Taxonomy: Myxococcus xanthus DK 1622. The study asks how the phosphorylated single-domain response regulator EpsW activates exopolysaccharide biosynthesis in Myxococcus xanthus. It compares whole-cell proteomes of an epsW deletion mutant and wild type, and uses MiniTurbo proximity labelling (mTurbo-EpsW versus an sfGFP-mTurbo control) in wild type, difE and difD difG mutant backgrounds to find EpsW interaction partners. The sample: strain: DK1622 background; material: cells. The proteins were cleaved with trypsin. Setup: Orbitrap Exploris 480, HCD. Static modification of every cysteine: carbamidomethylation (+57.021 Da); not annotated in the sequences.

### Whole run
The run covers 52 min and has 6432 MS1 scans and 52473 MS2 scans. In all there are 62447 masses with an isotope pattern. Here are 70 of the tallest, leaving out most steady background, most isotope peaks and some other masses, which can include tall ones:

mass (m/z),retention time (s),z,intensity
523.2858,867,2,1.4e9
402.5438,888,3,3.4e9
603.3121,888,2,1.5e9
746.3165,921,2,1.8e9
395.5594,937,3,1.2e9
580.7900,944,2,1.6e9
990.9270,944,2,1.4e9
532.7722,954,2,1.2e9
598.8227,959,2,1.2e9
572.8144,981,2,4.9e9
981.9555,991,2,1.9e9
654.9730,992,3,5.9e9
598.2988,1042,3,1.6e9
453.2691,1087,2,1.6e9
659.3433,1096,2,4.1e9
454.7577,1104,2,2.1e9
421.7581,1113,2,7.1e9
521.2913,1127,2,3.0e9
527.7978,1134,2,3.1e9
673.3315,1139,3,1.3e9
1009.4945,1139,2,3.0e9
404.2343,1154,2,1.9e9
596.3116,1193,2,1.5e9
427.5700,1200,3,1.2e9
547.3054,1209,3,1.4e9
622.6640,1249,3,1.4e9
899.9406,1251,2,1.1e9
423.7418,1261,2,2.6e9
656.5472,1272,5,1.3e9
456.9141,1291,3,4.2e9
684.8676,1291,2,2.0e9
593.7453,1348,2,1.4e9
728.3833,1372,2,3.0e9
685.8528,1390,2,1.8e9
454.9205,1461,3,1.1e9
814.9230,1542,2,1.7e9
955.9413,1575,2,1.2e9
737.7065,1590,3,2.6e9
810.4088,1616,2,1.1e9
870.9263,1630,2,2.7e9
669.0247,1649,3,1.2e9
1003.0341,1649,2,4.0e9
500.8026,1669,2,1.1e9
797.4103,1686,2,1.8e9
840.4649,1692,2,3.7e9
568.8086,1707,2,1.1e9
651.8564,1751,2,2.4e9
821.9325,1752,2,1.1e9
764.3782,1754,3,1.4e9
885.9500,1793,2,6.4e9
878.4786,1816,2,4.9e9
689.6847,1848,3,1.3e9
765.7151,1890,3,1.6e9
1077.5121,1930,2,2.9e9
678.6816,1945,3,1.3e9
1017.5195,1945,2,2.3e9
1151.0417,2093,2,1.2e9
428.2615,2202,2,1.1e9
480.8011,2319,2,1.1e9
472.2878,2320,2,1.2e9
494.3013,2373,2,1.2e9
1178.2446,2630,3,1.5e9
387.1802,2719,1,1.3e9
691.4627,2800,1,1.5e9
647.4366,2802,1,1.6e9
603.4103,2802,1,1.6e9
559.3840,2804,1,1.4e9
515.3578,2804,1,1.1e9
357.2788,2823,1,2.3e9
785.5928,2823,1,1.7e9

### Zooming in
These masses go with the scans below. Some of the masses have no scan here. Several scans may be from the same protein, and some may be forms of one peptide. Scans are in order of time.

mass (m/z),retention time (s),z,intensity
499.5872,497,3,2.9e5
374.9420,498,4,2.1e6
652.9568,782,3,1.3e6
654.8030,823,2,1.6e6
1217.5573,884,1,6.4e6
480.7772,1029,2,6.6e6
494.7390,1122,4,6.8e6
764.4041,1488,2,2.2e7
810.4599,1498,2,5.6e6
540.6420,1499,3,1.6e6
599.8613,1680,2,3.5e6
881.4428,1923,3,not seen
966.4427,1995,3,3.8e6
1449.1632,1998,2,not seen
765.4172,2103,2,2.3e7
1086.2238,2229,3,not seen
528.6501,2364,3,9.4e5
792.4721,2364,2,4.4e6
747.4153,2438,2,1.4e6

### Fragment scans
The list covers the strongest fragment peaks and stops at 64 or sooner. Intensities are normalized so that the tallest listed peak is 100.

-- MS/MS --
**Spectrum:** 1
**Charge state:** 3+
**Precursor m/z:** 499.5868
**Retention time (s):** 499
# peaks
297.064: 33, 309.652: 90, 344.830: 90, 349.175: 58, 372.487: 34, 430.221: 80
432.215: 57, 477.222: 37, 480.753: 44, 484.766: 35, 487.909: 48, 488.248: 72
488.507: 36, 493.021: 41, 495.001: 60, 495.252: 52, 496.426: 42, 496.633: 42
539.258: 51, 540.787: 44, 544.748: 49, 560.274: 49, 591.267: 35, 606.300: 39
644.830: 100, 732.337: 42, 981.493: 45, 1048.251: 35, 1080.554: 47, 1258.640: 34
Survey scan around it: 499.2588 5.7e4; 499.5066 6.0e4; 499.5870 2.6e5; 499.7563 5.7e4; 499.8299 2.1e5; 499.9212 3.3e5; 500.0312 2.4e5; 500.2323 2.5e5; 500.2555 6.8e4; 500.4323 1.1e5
Sequence: AHHAVGNLHQAADR, probable
From: MJ0042 family finger-like domain/tetratricopeptide repeat protein (MXAN_1942, Q1DAZ3)
Peak labels:
y4: 432.215
y5: 560.274
y6++: 349.175
y9: 981.493
y10: 1080.554
y10++: 540.787
y12++: 644.830
y12+++: 430.221

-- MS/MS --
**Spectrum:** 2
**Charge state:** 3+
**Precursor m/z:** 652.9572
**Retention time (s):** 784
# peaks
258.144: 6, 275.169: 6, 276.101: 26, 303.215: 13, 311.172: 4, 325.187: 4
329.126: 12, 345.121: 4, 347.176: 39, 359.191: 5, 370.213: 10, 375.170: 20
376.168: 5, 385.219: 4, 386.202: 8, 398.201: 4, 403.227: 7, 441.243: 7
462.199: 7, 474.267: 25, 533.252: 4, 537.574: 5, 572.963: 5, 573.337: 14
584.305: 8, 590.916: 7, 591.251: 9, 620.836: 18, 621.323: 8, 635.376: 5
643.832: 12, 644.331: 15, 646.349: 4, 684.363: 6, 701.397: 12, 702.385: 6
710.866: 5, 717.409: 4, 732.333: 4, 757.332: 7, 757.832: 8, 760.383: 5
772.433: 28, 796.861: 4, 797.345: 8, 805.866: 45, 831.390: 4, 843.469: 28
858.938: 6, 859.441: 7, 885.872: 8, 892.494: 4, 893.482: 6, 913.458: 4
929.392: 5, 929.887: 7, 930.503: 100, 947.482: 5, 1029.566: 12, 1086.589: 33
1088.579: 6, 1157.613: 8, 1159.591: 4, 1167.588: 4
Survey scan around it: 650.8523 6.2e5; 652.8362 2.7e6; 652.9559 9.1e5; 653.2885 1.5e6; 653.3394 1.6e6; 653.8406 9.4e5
Sequence: VSCPSCQTNYNIDDKR, probable
From: MJ0042 family finger-like domain/tetratricopeptide repeat protein (MXAN_1942, Q1DAZ3)
Peak labels:
y2: 303.215
y5: 646.349
y6: 760.383
y12++: 757.332
y13++: 805.866
y13+++: 537.574
y14++: 885.872
y14+++: 590.916
y15++: 929.392
y13-H2O++: 796.861
y13-NH3++: 797.345
b3-H2O: 329.126
y14+++ 13C: 591.251
y12++ 13C: 757.832
y15++ 13C: 929.887

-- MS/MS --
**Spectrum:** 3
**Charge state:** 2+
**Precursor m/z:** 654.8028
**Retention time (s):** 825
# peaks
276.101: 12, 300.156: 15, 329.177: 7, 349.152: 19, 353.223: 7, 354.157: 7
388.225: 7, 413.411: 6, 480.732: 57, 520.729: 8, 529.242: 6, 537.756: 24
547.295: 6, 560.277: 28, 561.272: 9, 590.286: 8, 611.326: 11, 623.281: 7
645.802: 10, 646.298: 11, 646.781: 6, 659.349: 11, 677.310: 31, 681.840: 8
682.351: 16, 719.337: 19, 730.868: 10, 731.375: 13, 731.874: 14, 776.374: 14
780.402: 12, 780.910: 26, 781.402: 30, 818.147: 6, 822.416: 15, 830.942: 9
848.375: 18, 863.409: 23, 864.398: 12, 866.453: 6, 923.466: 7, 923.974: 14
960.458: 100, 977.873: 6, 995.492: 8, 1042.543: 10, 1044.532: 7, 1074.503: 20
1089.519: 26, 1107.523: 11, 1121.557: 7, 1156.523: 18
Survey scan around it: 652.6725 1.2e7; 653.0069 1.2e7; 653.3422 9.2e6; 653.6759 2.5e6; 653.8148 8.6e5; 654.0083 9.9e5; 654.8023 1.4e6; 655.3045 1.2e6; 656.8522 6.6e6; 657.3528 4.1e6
Sequence: YANPSVCEAAAR, confident
From: Lipoprotein (MXAN_3690, Q1D646)
Peak labels:
y6: 677.310
y7: 776.374
y8: 863.409
y9: 960.458
y9++: 480.732
y10: 1074.503
y10++: 537.756
b3: 349.152
y10-NH3++: 529.242
precursor-H2O++: 645.802
precursor-NH3++: 646.298

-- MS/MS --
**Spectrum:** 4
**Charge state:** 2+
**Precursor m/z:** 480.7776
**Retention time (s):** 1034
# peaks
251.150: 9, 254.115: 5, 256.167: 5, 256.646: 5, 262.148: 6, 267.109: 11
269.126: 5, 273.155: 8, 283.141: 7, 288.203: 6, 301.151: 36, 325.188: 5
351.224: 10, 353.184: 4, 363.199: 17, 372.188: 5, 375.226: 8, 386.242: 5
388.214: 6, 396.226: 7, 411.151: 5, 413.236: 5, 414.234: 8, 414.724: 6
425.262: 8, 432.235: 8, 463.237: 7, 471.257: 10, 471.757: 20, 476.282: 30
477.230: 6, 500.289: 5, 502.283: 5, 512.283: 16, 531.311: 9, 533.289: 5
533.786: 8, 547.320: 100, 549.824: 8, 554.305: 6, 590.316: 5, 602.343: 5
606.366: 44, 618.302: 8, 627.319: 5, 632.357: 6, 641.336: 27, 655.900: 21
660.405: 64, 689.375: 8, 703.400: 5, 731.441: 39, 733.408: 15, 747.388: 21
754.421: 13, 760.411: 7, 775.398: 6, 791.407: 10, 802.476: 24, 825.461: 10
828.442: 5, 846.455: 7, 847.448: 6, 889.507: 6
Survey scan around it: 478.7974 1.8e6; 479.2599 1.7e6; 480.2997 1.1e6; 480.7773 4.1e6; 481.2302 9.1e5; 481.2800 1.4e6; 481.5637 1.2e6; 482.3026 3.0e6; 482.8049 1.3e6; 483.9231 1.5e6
Sequence: ASAAIALTSR, confident
From: MJ0042 family finger-like domain/tetratricopeptide repeat protein (MXAN_1942, Q1DAZ3)
Peak labels:
y2: 262.148
y3: 363.199
y4: 476.282
y5: 547.320
y6: 660.405
y7: 731.441
y8: 802.476
y9: 889.507
b4: 301.151
b5: 414.234
b4-H2O: 283.141
b5-H2O: 396.226
a4: 273.155
a5: 386.242
int AAI: 256.167

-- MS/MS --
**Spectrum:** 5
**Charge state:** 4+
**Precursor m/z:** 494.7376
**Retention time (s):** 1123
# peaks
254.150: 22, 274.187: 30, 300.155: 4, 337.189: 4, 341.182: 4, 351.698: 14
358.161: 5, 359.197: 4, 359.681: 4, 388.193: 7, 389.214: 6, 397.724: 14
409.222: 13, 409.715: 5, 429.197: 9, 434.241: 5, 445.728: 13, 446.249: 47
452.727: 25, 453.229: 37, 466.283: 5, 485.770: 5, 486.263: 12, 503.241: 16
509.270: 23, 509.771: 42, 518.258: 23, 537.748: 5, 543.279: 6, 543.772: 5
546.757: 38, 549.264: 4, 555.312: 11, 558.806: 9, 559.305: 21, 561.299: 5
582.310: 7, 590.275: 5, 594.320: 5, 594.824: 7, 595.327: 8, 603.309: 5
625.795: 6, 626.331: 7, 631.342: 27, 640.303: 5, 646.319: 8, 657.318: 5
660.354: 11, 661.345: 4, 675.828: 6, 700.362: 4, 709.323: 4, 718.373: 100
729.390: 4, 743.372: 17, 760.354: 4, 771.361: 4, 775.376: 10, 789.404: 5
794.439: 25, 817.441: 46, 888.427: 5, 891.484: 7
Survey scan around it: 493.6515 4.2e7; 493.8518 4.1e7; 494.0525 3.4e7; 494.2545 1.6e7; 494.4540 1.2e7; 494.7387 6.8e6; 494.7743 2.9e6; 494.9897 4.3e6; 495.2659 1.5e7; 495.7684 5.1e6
Sequence: IEDALDNLSDTEGHYKR, probable
From: MJ0042 family finger-like domain/tetratricopeptide repeat protein (MXAN_1942, Q1DAZ3)
Peak labels:
y3: 466.283
y5: 660.354
y6: 789.404
y7++: 445.728
y8++: 503.241
y9++: 546.757
y10++: 603.309
b3: 358.161
b4: 429.197
b6: 657.318
b7: 771.361
y9-H2O++: 537.748
y12-NH3++: 709.323
Probably co-isolated: ATVSLEDVR (2+, m/z 495.27): y2 274.187, y3 389.214, y4 518.258, y5 631.342, y6 718.373, y7 817.441

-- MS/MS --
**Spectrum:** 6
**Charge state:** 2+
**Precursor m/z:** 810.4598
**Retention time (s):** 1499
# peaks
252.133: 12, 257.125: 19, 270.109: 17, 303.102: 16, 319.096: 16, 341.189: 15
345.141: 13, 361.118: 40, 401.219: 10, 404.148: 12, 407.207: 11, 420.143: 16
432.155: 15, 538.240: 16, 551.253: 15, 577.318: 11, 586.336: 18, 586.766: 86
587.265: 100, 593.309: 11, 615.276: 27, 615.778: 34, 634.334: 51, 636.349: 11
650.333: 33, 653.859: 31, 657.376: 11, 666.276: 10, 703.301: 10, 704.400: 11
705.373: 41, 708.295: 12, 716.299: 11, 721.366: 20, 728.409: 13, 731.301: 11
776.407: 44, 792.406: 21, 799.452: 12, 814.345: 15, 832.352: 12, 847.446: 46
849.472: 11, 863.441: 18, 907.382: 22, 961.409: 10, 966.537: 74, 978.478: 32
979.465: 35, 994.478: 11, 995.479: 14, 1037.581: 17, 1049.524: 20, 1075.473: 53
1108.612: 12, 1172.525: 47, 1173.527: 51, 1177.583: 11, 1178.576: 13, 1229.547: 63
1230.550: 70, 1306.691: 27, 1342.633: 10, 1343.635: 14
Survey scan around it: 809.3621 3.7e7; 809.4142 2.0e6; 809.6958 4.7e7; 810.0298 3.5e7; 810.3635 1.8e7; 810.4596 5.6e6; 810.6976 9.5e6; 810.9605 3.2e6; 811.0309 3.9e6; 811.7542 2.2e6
Sequence: LVTPTAAPAAAVVDAPR, probable
From: MJ0042 family finger-like domain/tetratricopeptide repeat protein (MXAN_1942, Q1DAZ3)
Peak labels:
y10: 966.537
y11: 1037.581
y12: 1108.612
y14++: 653.859

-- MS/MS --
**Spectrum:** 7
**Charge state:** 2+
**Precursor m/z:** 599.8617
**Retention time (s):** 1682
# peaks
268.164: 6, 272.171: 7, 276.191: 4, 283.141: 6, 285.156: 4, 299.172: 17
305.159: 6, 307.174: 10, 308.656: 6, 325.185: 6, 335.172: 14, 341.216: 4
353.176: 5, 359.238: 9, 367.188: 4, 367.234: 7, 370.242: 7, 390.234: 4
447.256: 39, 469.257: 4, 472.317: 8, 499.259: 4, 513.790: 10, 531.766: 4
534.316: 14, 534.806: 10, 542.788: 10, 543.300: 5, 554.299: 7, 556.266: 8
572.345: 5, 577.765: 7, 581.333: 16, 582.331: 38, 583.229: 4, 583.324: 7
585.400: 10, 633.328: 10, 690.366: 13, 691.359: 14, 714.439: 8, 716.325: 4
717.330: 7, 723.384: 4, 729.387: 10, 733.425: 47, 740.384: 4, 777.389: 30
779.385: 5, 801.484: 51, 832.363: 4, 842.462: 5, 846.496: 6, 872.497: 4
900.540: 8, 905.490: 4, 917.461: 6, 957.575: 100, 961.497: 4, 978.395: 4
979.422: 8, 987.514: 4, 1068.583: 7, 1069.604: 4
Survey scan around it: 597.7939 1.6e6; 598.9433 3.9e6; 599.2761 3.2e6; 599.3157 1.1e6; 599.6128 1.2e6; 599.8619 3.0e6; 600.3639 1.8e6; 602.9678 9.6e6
Sequence: LQGVSELIIAR, possible / LQGVSELILAR, possible
From: Methyltransferase type 11 domain-containing protein (MXAN_0204, Q1DFT7)
Peak labels under the best match:
y3: 359.238
y4: 472.317
y5: 585.400
y6: 714.439
y7: 801.484
y8: 900.540
y9: 957.575
b3: 299.172
y10-NH3: 1068.583
y10-H2O++: 534.316
y10-NH3++: 534.806

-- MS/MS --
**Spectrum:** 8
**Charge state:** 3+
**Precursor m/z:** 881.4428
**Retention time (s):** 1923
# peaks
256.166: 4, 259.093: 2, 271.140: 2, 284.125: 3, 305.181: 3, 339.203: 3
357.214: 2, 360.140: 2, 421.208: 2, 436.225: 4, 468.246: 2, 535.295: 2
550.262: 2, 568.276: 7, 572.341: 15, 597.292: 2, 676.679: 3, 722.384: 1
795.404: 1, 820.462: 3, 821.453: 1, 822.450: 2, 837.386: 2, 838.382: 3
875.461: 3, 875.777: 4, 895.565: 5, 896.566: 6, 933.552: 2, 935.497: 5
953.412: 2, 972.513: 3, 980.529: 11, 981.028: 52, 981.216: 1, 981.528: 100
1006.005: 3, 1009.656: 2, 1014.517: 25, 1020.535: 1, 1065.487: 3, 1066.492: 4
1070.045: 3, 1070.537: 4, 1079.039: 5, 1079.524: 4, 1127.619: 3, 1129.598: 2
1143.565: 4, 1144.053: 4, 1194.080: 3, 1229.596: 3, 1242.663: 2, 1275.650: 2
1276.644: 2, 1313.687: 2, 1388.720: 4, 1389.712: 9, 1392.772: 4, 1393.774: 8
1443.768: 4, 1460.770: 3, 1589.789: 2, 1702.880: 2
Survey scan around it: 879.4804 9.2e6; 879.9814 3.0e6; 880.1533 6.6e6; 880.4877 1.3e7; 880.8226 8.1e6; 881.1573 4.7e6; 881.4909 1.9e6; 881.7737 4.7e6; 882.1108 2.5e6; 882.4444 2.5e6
Sequence: ALATEEPNNLEFADGHITALVMTGK, confident
From: MJ0042 family finger-like domain/tetratricopeptide repeat protein (MXAN_1942, Q1DAZ3)
Peak labels:
y3: 305.181
y4: 436.225
y5: 535.295
y8: 820.462
y9: 933.552
y11: 1127.619
y12: 1242.663
y13: 1313.687
y14: 1460.770
y15: 1589.789
y15++: 795.404
y16: 1702.880
y19++: 1014.517
y20++: 1079.039
y21++: 1143.565
y22++: 1194.080
y23++: 1229.596
b3: 256.166
b4: 357.214
y19-NH3++: 1006.005
y20-H2O++: 1070.045
y20-NH3++: 1070.537
b4-H2O: 339.203
b5-H2O: 468.246
b6-H2O: 597.292
precursor-NH3+++: 875.777
int TEE: 360.140
int PNNLE: 568.276

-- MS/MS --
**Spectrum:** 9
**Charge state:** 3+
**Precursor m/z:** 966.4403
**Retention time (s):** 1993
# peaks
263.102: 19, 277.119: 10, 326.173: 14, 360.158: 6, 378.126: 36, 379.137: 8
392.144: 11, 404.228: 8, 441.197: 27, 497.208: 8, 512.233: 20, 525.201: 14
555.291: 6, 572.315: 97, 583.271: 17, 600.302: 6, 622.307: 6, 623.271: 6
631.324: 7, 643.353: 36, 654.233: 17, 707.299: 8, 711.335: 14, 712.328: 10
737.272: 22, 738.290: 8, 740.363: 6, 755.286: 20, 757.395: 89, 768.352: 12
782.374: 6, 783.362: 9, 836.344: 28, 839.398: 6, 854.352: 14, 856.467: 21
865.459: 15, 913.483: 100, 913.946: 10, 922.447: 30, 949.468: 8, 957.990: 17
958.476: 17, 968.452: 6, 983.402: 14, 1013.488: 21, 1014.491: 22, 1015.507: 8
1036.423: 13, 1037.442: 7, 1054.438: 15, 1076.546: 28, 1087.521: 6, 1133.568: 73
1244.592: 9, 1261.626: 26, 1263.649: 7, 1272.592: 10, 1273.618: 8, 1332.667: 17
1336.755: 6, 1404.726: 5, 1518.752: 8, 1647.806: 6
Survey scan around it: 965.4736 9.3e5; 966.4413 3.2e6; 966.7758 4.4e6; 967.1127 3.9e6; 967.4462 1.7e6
Sequence: DFDFETVEAPVEDAAQGYGVNAPAGTAR, probable
From: MJ0042 family finger-like domain/tetratricopeptide repeat protein (MXAN_1942, Q1DAZ3)
Peak labels:
y4: 404.228
y6: 572.315
y7: 643.353
y8: 757.395
y9: 856.467
y10: 913.483
y11: 1076.546
y12: 1133.568
y13: 1261.626
y13++: 631.324
y14: 1332.667
y16: 1518.752
y19++: 922.447
b2: 263.102
b3: 378.126
b4: 525.201
b5: 654.233
b6: 755.286
b7: 854.352
b8: 983.402
b9: 1054.438
y6-NH3: 555.291
y8-NH3: 740.363
y13-NH3: 1244.592
y13-H2O++: 622.307
y19-NH3++: 913.946
y20-NH3++: 949.468
y21-H2O++: 1013.488
b6-H2O: 737.272
b7-H2O: 836.344
b9-H2O: 1036.423
int FE: 277.119
int PVE: 326.173
int DFE: 392.144
int PVED: 441.197
int PVEDA: 512.233
int PVEDAA: 583.271

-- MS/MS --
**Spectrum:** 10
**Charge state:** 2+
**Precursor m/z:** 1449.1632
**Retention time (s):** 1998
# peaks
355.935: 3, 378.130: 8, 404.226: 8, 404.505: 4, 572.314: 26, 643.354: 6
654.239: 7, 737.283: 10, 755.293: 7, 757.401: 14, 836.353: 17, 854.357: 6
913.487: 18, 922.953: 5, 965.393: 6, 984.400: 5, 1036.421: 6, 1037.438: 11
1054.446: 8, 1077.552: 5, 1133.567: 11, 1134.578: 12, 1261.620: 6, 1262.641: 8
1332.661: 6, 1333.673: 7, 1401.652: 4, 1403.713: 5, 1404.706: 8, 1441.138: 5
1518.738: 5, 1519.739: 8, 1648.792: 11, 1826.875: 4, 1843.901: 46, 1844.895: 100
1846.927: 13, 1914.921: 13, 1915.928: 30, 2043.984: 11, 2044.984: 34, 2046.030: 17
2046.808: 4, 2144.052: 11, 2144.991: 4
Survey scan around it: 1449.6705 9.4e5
Same neutral mass as scan 9, at another charge and at about the same time. Recurring here: scan 9's y6, y7, y8, y10, y12, y13, y14 and y16.
Sequence: DFDFETVEAPVEDAAQGYGVNAPAGTAR, confident
From: MJ0042 family finger-like domain/tetratricopeptide repeat protein (MXAN_1942, Q1DAZ3)
Peak labels:
y4: 404.226
y6: 572.314
y7: 643.354
y8: 757.401
y10: 913.487
y12: 1133.567
y13: 1261.620
y14: 1332.661
y15: 1403.713
y16: 1518.738
y19: 1843.901
y20: 1914.921
y21: 2043.984
b3: 378.130
b5: 654.239
b6: 755.293
b7: 854.357
b9: 1054.446
y19-NH3: 1826.875
b6-H2O: 737.283
b7-H2O: 836.353
b8-H2O: 965.393
b9-H2O: 1036.421
y12 13C: 1134.578
y14 13C: 1333.673
y15 13C: 1404.706
y16 13C: 1519.739
y19 13C: 1844.895

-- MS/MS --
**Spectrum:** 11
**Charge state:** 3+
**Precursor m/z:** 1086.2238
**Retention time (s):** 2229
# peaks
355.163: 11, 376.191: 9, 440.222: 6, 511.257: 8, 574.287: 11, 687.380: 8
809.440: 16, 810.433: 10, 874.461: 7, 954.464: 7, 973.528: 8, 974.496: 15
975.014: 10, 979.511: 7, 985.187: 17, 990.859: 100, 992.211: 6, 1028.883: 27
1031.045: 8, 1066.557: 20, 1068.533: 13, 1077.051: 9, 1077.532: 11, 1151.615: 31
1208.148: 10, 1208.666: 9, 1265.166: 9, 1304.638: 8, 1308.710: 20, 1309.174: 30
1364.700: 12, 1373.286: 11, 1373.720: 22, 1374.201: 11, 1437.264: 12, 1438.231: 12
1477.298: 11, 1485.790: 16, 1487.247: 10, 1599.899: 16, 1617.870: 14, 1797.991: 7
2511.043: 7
Sequence: GDLPGAESNLGLALSNEPSNHEALYYLALVK via the M+1 peak, probable
From: MJ0042 family finger-like domain/tetratricopeptide repeat protein (MXAN_1942, Q1DAZ3)
Peak labels:
y14: 1617.870
y14++: 809.440
y17++: 974.496
y18++: 1031.045
y19++: 1066.557
y21++: 1151.615
y22++: 1208.148
y23++: 1265.166
y24++: 1308.710
y27++: 1437.264
y28++: 1485.790
y28+++: 990.859
b5: 440.222
b6: 511.257
b10: 954.464
y25-NH3++: 1364.700
int PGAE: 355.163

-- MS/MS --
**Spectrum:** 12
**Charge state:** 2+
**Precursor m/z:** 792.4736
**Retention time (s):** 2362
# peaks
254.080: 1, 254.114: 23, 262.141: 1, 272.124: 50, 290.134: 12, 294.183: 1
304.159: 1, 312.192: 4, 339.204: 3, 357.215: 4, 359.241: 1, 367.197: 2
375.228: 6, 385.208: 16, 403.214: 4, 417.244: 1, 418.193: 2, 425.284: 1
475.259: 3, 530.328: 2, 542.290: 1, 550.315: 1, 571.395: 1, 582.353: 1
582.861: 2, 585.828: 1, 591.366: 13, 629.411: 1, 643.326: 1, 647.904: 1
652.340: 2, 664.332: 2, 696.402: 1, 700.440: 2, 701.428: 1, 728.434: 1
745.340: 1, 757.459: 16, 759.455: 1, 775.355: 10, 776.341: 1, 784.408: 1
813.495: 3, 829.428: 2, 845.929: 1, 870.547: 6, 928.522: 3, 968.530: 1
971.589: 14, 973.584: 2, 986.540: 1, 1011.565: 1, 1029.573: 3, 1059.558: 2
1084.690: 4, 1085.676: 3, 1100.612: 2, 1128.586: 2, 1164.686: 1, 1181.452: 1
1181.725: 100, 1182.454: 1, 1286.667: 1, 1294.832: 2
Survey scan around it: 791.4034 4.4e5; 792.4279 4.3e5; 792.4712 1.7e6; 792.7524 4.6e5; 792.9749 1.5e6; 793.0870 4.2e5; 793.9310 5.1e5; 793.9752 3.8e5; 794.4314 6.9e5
Sequence: STTIPITLGAVLLER, confident
From: MJ0042 family finger-like domain/tetratricopeptide repeat protein (MXAN_1942, Q1DAZ3)
Peak labels:
y2: 304.159
y3: 417.244
y4: 530.328
y6: 700.440
y7: 757.459
y8: 870.547
y9: 971.589
y10: 1084.690
y11: 1181.725
y11++: 591.366
y12: 1294.832
y12++: 647.904
b3: 290.134
b4: 403.214
y11-NH3: 1164.686
y11-H2O++: 582.353
y11-NH3++: 582.861
b3-H2O: 272.124
b4-H2O: 385.208
b7-H2O: 696.402
a3: 262.141
int TIP-H2O: 294.183
int TIP: 312.192

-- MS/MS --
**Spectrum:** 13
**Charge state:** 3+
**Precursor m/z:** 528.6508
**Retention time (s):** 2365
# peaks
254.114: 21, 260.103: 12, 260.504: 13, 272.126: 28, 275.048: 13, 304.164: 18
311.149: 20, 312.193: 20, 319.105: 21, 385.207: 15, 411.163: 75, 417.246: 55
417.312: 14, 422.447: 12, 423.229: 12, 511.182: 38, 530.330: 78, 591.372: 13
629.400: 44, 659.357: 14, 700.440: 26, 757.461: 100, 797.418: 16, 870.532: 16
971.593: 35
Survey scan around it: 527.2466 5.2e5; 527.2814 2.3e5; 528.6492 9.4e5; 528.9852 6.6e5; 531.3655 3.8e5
The same neutral mass as scan 12, at another charge and at about the same time. The peaks in common include scan 12's y2, y3, y4, y6, y7, y8, y9 and y11++.
Sequence: STTIPITLGAVLLER, confident
From: MJ0042 family finger-like domain/tetratricopeptide repeat protein (MXAN_1942, Q1DAZ3)
Peak labels:
y2: 304.164
y3: 417.246
y4: 530.330
y5: 629.400
y6: 700.440
y7: 757.461
y8: 870.532
y9: 971.593
y11++: 591.372
b3-H2O: 272.126
b4-H2O: 385.207
int TIP: 312.193

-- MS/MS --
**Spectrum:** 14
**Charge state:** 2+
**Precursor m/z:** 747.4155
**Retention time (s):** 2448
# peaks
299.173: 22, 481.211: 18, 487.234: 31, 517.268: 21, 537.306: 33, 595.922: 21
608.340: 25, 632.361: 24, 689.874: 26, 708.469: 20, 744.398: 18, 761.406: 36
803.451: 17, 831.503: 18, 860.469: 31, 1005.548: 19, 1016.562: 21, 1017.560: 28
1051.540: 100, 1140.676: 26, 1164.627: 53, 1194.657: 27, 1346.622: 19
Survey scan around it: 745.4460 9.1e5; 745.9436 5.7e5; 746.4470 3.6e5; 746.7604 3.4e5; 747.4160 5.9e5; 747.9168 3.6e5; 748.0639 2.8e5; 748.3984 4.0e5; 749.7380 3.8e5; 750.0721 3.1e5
Sequence: APSPALATVQDLLTP, likely
From: Methyltransferase type 11 domain-containing protein (MXAN_0204, Q1DFT7), if the peptide is right
Peak labels:
b6: 537.306
b7: 608.340
b11: 1051.540
b12: 1164.627

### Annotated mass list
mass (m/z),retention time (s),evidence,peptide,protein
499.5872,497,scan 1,AHHAVGNLHQAADR,MJ0042 family finger-like domain/tetratricopeptide repeat protein (Q1DAZ3)
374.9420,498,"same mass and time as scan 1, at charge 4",AHHAVGNLHQAADR,MJ0042 family finger-like domain/tetratricopeptide repeat protein (Q1DAZ3)
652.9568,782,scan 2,VSCPSCQTNYNIDDKR,MJ0042 family finger-like domain/tetratricopeptide repeat protein (Q1DAZ3)
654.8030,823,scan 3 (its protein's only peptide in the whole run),YANPSVCEAAAR,Lipoprotein (Q1D646) (rests on one peptide)
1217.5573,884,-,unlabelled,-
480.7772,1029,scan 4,ASAAIALTSR,MJ0042 family finger-like domain/tetratricopeptide repeat protein (Q1DAZ3)
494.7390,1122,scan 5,IEDALDNLSDTEGHYKR,MJ0042 family finger-like domain/tetratricopeptide repeat protein (Q1DAZ3)
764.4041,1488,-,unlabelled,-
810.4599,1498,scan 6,LVTPTAAPAAAVVDAPR,MJ0042 family finger-like domain/tetratricopeptide repeat protein (Q1DAZ3)
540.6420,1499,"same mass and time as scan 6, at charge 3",LVTPTAAPAAAVVDAPR,MJ0042 family finger-like domain/tetratricopeptide repeat protein (Q1DAZ3)
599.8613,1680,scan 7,LQGVSELIIAR (I or L uncertain),Methyltransferase type 11 domain-containing protein (Q1DFT7)
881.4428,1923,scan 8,ALATEEPNNLEFADGHITALVMTGK,MJ0042 family finger-like domain/tetratricopeptide repeat protein (Q1DAZ3)
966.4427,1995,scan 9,DFDFETVEAPVEDAAQGYGVNAPAGTAR,MJ0042 family finger-like domain/tetratricopeptide repeat protein (Q1DAZ3)
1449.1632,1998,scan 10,DFDFETVEAPVEDAAQGYGVNAPAGTAR,MJ0042 family finger-like domain/tetratricopeptide repeat protein (Q1DAZ3)
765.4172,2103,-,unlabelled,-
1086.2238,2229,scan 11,GDLPGAESNLGLALSNEPSNHEALYYLALVK via the M+1 peak,MJ0042 family finger-like domain/tetratricopeptide repeat protein (Q1DAZ3)
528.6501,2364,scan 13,STTIPITLGAVLLER,MJ0042 family finger-like domain/tetratricopeptide repeat protein (Q1DAZ3)
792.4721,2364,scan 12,STTIPITLGAVLLER,MJ0042 family finger-like domain/tetratricopeptide repeat protein (Q1DAZ3)
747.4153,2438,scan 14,APSPALATVQDLLTP (uncertain),"Methyltransferase type 11 domain-containing protein (Q1DFT7), if the peptide is right"

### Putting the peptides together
- Scans 1, 2, 4, 5, 6, 8, 9, 10, 11, 12 and 13: 9 peptides of MJ0042 family finger-like domain/tetratricopeptide repeat protein (MXAN_1942, Q1DAZ3). These scans cover residues 3-18, 393-420, 778-794, 962-971, 1029-1042, 1162-1186, 1214-1230 and 1375-1420 of its 1628 residues.